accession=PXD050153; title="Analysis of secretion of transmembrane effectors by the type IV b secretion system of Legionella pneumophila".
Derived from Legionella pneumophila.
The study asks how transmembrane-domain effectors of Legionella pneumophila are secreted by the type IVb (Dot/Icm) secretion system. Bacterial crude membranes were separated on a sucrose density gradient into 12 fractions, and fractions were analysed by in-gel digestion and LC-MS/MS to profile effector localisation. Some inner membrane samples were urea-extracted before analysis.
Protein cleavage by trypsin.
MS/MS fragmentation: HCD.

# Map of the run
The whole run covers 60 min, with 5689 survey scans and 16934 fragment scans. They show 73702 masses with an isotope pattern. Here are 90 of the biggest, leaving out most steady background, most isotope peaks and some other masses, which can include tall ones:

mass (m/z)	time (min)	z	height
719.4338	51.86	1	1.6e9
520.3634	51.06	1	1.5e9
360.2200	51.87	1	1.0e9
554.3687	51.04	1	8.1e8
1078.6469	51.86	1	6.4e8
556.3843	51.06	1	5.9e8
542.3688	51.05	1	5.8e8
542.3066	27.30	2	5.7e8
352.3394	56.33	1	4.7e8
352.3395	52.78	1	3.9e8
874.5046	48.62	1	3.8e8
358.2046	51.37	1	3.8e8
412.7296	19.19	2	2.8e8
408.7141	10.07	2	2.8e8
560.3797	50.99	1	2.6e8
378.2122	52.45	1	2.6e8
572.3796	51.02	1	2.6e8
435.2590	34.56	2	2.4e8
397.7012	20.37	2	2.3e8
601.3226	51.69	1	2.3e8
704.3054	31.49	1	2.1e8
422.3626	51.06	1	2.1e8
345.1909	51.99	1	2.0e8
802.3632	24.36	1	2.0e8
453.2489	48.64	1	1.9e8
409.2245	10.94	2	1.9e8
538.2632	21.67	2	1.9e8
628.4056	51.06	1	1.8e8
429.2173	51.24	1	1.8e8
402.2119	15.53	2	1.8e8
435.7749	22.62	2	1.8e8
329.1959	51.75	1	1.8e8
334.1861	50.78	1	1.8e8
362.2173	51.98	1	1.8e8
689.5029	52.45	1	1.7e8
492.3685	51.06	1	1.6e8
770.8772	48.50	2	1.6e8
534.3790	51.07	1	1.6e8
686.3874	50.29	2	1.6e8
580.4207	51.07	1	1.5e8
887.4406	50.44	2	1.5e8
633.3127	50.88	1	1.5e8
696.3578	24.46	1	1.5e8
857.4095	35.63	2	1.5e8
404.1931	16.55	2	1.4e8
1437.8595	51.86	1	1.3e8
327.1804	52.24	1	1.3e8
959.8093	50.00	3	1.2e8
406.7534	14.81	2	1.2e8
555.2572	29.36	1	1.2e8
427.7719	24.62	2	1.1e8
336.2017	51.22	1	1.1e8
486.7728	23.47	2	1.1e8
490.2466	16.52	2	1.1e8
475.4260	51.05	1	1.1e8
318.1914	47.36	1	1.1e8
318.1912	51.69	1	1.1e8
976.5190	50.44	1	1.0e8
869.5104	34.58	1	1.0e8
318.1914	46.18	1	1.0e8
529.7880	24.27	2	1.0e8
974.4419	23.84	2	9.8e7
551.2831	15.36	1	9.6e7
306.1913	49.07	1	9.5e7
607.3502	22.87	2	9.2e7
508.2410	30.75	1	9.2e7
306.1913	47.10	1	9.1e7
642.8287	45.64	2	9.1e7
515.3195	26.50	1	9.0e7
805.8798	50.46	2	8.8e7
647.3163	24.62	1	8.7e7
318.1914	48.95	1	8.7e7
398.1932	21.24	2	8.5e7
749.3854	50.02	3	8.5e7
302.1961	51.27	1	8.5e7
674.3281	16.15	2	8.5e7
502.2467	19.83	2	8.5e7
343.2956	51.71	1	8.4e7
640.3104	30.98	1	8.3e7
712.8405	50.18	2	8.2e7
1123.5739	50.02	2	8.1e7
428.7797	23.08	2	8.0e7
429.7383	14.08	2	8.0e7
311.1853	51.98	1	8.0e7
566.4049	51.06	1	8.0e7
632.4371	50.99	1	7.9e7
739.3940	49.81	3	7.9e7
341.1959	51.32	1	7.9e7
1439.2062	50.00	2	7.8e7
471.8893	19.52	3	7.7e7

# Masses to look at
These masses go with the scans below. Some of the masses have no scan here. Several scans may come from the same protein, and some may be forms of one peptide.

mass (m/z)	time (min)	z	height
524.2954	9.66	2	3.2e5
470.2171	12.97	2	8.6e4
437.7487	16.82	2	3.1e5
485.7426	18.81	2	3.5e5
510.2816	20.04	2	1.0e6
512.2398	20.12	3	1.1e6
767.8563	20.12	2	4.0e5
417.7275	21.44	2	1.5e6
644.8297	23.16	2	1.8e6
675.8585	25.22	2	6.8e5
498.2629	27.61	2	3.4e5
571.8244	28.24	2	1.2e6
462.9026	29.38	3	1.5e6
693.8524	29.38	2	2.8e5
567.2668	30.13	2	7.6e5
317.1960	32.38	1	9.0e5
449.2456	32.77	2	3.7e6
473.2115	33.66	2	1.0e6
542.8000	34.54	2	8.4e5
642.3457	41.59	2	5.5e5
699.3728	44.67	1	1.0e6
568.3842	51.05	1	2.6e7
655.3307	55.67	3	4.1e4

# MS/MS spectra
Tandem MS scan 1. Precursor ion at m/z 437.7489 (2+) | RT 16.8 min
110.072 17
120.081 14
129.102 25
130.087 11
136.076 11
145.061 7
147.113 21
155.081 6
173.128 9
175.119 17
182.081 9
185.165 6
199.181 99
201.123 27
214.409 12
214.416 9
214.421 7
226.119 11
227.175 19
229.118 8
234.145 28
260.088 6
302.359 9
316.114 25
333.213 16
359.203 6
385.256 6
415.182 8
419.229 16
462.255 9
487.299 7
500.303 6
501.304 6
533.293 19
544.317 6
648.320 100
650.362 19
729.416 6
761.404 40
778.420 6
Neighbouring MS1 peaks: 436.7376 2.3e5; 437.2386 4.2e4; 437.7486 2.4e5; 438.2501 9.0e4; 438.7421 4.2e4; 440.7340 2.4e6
What each peak is:
147.11: y1
234.15: y2
333.21: y3
462.26: y4
533.29: y5
648.32: y6
761.40: y7
227.18: b2
129.10: y1-H2O
130.09: y1-NH3
199.18: a2
201.12: int. LD-CO
229.12: int. LD
316.11: int. DAE
415.18: int. DAEV
Likeliest peptide: LLDAEVSK (prob. 0.99)
Source protein: Peptide chain release factor 1 (prfA, Q5ZT29)

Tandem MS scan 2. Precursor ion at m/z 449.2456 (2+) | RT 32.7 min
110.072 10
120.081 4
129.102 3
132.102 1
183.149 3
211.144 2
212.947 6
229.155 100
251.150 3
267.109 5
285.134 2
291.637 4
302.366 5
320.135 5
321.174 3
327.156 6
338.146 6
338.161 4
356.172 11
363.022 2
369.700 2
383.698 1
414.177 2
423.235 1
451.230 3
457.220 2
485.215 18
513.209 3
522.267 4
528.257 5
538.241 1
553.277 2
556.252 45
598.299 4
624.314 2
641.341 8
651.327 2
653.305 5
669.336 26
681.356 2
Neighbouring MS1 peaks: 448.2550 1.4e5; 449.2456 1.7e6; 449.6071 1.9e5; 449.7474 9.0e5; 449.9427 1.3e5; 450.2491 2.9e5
What each peak is: -
Likeliest peptide: no peptide assigned

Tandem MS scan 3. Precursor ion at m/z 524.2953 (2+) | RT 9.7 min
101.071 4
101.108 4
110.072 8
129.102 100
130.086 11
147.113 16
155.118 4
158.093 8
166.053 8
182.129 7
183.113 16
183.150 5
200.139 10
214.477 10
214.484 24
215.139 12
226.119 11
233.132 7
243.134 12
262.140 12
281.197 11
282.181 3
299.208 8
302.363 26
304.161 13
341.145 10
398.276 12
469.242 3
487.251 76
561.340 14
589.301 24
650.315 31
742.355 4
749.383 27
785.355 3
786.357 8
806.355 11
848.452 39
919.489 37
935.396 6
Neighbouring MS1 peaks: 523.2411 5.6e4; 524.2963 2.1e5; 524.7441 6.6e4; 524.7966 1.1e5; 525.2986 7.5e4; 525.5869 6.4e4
What each peak is:
147.11: y1
262.14: y2
487.25: y4
650.32: y5
749.38: y6
848.45: y7
919.49: y8
200.14: b2
299.21: b3
398.28: b4
561.34: b5
129.10: y1-H2O
130.09: y1-NH3
469.24: y4-H2O
182.13: b2-H2O
183.11: b2-NH3
281.20: b3-H2O
282.18: b3-NH3
101.11: a1
226.12: int. PQ
341.15: int. PQD
101.07: immonium Q
Likeliest peptide: KAVVYPQDK (prob. 0.99)
Source protein: LPS-assembly protein LptD (lptD, Q5ZYR4)

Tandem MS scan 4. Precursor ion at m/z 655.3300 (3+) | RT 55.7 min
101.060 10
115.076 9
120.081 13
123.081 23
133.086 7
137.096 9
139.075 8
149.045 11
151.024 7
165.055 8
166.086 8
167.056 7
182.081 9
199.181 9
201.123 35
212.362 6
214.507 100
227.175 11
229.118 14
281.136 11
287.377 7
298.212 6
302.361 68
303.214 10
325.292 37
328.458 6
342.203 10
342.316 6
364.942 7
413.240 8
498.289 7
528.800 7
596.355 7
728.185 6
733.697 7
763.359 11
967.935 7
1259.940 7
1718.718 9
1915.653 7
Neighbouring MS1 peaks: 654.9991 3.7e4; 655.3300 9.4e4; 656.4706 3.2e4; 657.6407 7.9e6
What each peak is: -
Likeliest peptide: unknown

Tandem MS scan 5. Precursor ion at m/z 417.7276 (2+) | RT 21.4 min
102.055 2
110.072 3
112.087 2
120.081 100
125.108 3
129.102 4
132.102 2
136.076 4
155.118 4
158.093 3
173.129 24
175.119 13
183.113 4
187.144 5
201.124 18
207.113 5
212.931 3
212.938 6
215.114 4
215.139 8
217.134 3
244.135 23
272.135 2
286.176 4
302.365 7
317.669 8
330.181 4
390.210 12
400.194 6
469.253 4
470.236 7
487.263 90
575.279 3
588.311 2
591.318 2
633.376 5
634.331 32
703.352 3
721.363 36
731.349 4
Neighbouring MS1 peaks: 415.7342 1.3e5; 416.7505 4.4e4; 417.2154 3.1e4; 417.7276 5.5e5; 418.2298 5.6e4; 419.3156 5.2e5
What each peak is:
175.12: y1
390.21: y3
487.26: y4
244.14: y4++
634.33: y5
317.67: y5++
721.36: y6
201.12: b2
158.09: y1-NH3
272.14: y2-NH3
469.25: y4-H2O
470.24: y4-NH3
703.35: y6-H2O
183.11: b2-H2O
330.18: b3-H2O
173.13: a2
112.09: immonium R-NH3
120.08: immonium F
Likeliest peptide: LSFPTNR (prob. 0.99)
Source protein: LPS-assembly protein LptD (lptD, Q5ZYR4)

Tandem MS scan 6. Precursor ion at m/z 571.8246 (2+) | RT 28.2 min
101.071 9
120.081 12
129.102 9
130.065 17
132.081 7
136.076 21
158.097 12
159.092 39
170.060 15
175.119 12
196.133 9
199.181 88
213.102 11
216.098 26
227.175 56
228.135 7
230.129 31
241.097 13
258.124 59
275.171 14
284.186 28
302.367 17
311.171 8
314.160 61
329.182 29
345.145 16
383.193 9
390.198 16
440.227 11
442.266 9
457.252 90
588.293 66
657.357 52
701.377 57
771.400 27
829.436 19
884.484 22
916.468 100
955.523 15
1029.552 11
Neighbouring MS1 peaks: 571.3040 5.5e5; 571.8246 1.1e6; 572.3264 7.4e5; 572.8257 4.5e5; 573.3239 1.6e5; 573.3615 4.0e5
What each peak is:
175.12: y1
457.25: y4
588.29: y5
701.38: y6
829.44: y7
916.47: y8
1029.55: y9
227.18: b2
442.27: b4
440.23: y4-NH3
199.18: a2
216.10: int. SQ
311.17: int. LSQ-H2O
329.18: int. LSQ
101.07: immonium Q
Likeliest peptide: ILSQLMPANR (prob. 0.99)
Source protein: NADH-quinone oxidoreductase subunit E (lpg2785, Q5ZRU2)

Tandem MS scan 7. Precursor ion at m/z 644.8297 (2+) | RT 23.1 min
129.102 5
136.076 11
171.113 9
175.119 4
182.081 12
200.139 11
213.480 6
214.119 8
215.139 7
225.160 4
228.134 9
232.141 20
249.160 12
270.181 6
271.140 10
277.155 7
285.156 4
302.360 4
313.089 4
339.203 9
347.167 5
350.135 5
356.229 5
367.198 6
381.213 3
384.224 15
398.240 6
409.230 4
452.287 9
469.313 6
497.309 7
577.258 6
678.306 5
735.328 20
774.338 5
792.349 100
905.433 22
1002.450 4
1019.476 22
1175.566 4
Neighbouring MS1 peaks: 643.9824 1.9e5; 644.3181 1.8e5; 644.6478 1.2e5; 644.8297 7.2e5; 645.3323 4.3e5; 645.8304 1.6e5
What each peak is:
175.12: y1
232.14: y2
347.17: y3
577.26: y5
678.31: y6
735.33: y7
792.35: y8
905.43: y9
1019.48: y10
1175.57: y12
171.11: b2
270.18: b3
384.22: b4
497.31: b5
774.34: y8-H2O
1002.45: y10-NH3
367.20: b4-NH3
356.23: a4
469.31: a5
200.14: int. NL-CO
214.12: int. VN
228.13: int. NL
271.14: int. GVN
285.16: int. NLG
Likeliest peptide: LGVNLGGTTEDGR (prob. 0.99)
Source protein: NADH-quinone oxidoreductase subunit E (lpg2785, Q5ZRU2)

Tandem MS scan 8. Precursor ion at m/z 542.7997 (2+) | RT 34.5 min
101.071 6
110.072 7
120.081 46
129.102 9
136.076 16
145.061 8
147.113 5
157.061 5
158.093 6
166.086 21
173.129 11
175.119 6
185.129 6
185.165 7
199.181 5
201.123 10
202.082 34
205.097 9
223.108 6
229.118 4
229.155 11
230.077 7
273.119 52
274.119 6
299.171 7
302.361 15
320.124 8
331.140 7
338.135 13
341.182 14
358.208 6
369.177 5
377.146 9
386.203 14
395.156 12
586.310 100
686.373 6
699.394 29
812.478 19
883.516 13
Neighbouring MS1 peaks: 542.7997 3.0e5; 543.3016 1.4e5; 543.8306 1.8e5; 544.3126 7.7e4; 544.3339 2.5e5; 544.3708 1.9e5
What each peak is:
175.12: y1
586.31: y5
699.39: y6
812.48: y7
883.52: y8
202.08: b2
273.12: b3
386.20: b4
158.09: y1-NH3
369.18: b4-NH3
358.21: a4
185.13: int. AL
299.17: int. NAL
Likeliest peptide: SNALLPAWGR (prob. 0.99)
Source protein: LPS-assembly protein LptD (lptD, Q5ZYR4)

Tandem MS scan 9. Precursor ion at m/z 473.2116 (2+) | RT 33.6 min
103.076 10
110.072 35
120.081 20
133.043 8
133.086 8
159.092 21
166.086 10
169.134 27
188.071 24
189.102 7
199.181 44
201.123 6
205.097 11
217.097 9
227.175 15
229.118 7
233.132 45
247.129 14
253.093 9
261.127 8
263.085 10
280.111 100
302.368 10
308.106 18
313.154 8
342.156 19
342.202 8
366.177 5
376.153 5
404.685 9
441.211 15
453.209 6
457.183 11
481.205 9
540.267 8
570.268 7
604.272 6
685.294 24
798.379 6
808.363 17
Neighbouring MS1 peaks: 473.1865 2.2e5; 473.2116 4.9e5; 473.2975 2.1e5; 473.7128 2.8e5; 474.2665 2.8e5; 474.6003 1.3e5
What each peak is:
205.10: y1
342.16: y2
457.18: y3
570.27: y4
685.29: y5
798.38: y6
261.13: b2
376.15: b3
540.27: b5-CH4SO
233.13: a2
441.21: p-CH4SO++
342.20: int. LDI
366.18: int. IDH
481.21: int. DIDH
110.07: immonium H
159.09: immonium W
Likeliest peptide: M(ox)LDIDHW (prob. 0.99)
Source protein: NADH-quinone oxidoreductase subunit E (lpg2785, Q5ZRU2)

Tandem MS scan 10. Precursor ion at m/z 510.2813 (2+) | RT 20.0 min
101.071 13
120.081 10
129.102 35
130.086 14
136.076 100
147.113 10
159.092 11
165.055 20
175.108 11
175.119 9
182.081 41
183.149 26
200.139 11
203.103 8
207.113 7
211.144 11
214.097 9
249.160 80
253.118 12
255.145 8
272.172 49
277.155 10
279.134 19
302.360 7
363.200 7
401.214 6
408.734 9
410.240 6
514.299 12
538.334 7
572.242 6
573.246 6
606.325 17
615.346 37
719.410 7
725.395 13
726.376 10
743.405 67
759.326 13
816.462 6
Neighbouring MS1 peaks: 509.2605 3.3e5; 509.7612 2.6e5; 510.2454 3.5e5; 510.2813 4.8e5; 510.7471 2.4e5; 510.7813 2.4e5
What each peak is:
175.12: y1
272.17: y2
401.21: y3
514.30: y4
615.35: y5
743.41: y6
277.16: b2
255.15: y2-NH3
725.40: y6-H2O
726.38: y6-NH3
363.20: y6-H2O++
249.16: a2
101.07: immonium Q
136.08: immonium Y
Likeliest peptide: YIQTLEPR (prob. 0.99)
Source protein: LPS-assembly protein LptD (lptD, Q5ZYR4)

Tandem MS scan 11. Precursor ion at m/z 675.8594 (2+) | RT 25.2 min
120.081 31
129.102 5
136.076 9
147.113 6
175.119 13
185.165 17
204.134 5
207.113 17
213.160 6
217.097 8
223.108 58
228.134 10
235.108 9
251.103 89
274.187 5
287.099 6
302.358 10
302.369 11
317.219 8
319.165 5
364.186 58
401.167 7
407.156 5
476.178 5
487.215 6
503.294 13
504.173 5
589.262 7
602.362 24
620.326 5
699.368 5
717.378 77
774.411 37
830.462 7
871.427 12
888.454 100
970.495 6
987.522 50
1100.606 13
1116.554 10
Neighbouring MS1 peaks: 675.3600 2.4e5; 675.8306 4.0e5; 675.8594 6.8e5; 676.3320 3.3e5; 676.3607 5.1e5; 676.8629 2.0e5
What each peak is:
175.12: y1
274.19: y2
503.29: y4
602.36: y5
774.41: y7
888.45: y8
987.52: y9
1100.61: y10
251.10: b2
364.19: b3
871.43: y8-NH3
970.50: y9-NH3
223.11: a2
185.17: int. LV-CO
213.16: int. LV
228.13: int. QV
287.10: int. NGD
136.08: immonium Y
Likeliest peptide: SYLVNGDVTQVR (prob. 0.90)
Source protein: LPS-assembly protein LptD (lptD, Q5ZYR4)

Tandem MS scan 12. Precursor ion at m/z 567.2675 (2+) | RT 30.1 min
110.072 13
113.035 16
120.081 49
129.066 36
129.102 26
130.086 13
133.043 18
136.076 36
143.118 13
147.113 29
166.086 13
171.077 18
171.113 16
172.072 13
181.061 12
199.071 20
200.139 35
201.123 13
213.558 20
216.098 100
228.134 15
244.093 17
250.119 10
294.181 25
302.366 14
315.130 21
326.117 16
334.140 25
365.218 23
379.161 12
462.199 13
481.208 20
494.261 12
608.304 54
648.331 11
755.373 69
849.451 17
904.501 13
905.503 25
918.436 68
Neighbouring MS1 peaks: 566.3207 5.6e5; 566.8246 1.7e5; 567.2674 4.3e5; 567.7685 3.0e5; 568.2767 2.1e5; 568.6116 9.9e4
What each peak is:
147.11: y1
294.18: y2
365.22: y3
494.26: y4
608.30: y5
755.37: y6
918.44: y7
216.10: b2
379.16: b3
129.10: y1-H2O
130.09: y1-NH3
199.07: b2-NH3
244.09: int. NE
315.13: int. NEA
462.20: int. FNEA
120.08: immonium F
136.08: immonium Y
Likeliest peptide: TNYFNEAFK (prob. 0.99)
Source protein: Carboxymuconolactone decarboxylase family protein (JBJ86_10360, A0AAN5NF55)

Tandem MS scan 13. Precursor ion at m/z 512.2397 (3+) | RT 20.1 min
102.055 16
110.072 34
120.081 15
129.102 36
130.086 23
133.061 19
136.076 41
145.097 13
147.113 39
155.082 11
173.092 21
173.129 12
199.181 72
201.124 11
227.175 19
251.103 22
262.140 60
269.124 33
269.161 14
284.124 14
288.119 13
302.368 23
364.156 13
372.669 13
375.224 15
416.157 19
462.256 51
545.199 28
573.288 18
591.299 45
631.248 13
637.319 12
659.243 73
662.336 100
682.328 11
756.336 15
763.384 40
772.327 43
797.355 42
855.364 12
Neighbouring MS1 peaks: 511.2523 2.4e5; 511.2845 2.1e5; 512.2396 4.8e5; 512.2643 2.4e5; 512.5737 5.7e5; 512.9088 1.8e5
What each peak is:
147.11: y1
262.14: y2
375.22: y3
462.26: y4
591.30: y5
662.34: y6
763.38: y7
416.16: b3
545.20: b4
659.24: b5
772.33: b6
129.10: y1-H2O
130.09: y1-NH3
573.29: y5-H2O
855.36: b7-H2O
251.10: a2
631.25: a5
145.10: int. TA-CO
155.08: int. TA-H2O
173.09: int. TA
173.13: int. SI-CO
201.12: int. SI
288.12: int. AES
102.06: immonium E
110.07: immonium H
136.08: immonium Y
Likeliest peptide: DYHENLTAESIDK (prob. 0.99)
Source protein: NADH-quinone oxidoreductase subunit E (lpg2785, Q5ZRU2)

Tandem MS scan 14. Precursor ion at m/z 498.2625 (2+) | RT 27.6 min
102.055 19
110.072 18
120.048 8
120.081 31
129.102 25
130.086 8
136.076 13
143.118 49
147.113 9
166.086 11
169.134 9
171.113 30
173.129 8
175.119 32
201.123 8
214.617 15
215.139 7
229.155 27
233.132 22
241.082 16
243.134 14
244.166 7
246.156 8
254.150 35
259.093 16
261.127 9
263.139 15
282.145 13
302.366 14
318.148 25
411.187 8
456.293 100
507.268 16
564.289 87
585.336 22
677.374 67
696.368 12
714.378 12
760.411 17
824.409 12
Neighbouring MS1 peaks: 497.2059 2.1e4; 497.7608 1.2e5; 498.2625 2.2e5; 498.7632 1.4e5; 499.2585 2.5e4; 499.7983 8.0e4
What each peak is:
175.12: y1
507.27: y4
564.29: y5
677.37: y6
824.41: y7
171.11: b2
318.15: b3
760.41: y7-CH4SO
254.15: b3-CH4SO
143.12: a2
120.08: immonium F
Likeliest peptide: GLM(ox)LGGQFR at M+1 (prob. 0.99)
Source protein: LPS-assembly protein LptD (lptD, Q5ZYR4)

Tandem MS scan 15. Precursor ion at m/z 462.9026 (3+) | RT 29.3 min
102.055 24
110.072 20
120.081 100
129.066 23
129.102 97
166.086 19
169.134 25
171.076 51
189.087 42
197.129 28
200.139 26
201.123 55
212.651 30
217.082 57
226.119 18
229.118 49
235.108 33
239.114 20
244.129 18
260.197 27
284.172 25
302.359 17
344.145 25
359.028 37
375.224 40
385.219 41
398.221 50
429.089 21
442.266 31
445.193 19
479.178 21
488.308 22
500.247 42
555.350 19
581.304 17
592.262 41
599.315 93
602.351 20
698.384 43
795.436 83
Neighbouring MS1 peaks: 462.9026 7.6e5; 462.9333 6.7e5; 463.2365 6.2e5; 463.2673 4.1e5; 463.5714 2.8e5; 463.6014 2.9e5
What each peak is:
284.17: y2
385.22: y3
500.25: y4
599.32: y5
698.38: y6
795.44: y7
398.22: y7++
217.08: b2
445.19: b4
592.26: b5
129.10: y1-H2O
581.30: y5-H2O
189.09: a2
169.13: int. PV-CO
197.13: int. PV
201.12: int. DI-CO
229.12: int. DI
239.11: int. TH
344.15: int. DID
110.07: immonium H
120.08: immonium F
Likeliest peptide: TDIDFPVVDTHK (prob. 0.99)
Source protein: Carboxymuconolactone decarboxylase family protein (JBJ86_10360, A0AAN5NF55)

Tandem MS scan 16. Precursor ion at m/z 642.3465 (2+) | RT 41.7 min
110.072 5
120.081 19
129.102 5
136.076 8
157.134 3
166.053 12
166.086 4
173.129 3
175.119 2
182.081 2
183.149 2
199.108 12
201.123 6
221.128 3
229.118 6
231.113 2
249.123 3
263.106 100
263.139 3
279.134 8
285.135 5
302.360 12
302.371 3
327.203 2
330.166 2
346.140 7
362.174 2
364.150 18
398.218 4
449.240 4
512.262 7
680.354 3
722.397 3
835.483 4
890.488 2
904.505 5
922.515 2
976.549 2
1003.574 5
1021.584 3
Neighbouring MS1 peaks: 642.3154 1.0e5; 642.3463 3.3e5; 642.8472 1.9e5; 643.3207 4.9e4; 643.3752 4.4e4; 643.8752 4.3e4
What each peak is:
166.05: y1
263.11: y2
362.17: y3
285.14: b2
398.22: b3
512.26: b4
722.40: b6
835.48: b7
922.52: b8
1021.58: b9
199.11: y2-CH4SO
904.51: b8-H2O
1003.57: b9-H2O
173.13: int. LS-CO
201.12: int. LS
110.07: immonium H
120.08: immonium F
Likeliest peptide: FHLNPILSVPM(ox) (prob. 0.99)
Source protein: LPS-assembly protein LptD (lptD, Q5ZYR4)

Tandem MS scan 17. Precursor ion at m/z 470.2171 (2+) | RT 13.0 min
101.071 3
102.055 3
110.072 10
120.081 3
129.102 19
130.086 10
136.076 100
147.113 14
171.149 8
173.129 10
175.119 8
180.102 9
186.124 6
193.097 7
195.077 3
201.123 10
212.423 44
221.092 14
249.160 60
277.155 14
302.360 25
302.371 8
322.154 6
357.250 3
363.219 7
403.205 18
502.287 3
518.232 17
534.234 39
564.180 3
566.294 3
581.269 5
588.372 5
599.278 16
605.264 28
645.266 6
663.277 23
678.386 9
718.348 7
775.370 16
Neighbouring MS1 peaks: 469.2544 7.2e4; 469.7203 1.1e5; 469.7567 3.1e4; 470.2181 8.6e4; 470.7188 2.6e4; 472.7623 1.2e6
What each peak is:
322.15: y2
534.23: y4
663.28: y5
277.16: b2
599.28: y5-CH4SO
645.27: y5-H2O
249.16: a2
102.06: immonium E
136.08: immonium Y
Likeliest peptide: YLEPDRM(ox) (prob. 0.95)
Source protein: LPS-assembly protein LptD (lptD, Q5ZYR4)

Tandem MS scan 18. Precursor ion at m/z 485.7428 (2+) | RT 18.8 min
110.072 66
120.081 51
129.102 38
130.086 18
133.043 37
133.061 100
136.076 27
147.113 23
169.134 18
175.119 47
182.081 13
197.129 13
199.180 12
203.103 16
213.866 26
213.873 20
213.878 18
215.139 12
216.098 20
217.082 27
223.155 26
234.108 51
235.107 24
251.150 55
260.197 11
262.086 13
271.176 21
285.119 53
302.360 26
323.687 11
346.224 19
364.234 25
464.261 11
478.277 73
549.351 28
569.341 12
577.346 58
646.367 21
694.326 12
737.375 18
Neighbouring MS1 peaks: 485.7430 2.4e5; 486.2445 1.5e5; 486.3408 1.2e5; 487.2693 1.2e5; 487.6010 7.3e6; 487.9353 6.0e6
What each peak is:
133.06: y1
234.11: y2
251.15: b2
364.23: b3
478.28: b4
577.35: b5
737.38: b6
216.10: y2-H2O
217.08: y2-NH3
346.22: b3-H2O
223.16: a2
549.35: a5
262.09: int. C(cam)T
110.07: immonium H
133.04: immonium C(cam)
Likeliest peptide: HLINVC(cam)TN (prob. 0.99)
Source protein: NADH-quinone oxidoreductase subunit E (lpg2785, Q5ZRU2)

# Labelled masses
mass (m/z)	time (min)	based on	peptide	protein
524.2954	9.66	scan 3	KAVVYPQDK	lptD
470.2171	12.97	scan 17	YLEPDRM(ox)	lptD
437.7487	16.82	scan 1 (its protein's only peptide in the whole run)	LLDAEVSK	prfA (rests on one peptide)
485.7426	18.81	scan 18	HLINVC(cam)TN	NADH-quinone oxidoreductase subunit E (Q5ZRU2)
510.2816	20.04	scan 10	YIQTLEPR	lptD
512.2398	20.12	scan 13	DYHENLTAESIDK	NADH-quinone oxidoreductase subunit E (Q5ZRU2)
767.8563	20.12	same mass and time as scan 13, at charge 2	DYHENLTAESIDK	NADH-quinone oxidoreductase subunit E (Q5ZRU2)
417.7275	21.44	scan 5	LSFPTNR	lptD
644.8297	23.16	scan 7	LGVNLGGTTEDGR	NADH-quinone oxidoreductase subunit E (Q5ZRU2)
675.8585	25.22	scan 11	SYLVNGDVTQVR	lptD
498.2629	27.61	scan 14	GLM(ox)LGGQFR at M+1	lptD
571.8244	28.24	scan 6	ILSQLMPANR	NADH-quinone oxidoreductase subunit E (Q5ZRU2)
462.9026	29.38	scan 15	TDIDFPVVDTHK	Carboxymuconolactone decarboxylase family protein (A0AAN5NF55)
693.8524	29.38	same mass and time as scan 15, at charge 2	TDIDFPVVDTHK	Carboxymuconolactone decarboxylase family protein (A0AAN5NF55)
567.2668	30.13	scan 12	TNYFNEAFK	Carboxymuconolactone decarboxylase family protein (A0AAN5NF55)
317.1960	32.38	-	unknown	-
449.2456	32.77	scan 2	unknown	-
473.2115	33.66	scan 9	M(ox)LDIDHW	NADH-quinone oxidoreductase subunit E (Q5ZRU2)
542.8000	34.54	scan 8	SNALLPAWGR	lptD
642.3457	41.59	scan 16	FHLNPILSVPM(ox)	lptD
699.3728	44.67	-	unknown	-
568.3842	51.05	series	probably a PEG-type polymer or detergent, one of a series 44.026 Da apart in neutral mass	-
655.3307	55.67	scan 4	unknown	-

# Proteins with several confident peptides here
- Scans 3, 5, 8, 10, 11, 14, 16 and 17: 8 peptides of LPS-assembly protein LptD (lptD, Q5ZYR4). These scans cover residues 138-144, 149-157, 173-182, 247-253, 299-307, 481-491, 550-557 and 715-726 of its 839 residues.
- Scans 6, 7, 9, 13 and 18: 5 peptides of NADH-quinone oxidoreductase subunit E (lpg2785, Q5ZRU2). These scans cover residues 8-24, 88-95, 114-126 and 149-161 of its 167 residues.
- Scans 12 and 15: 2 peptides of Carboxymuconolactone decarboxylase family protein (JBJ86_10360, A0AAN5NF55). These scans cover residues 159-179 of its 184 residues.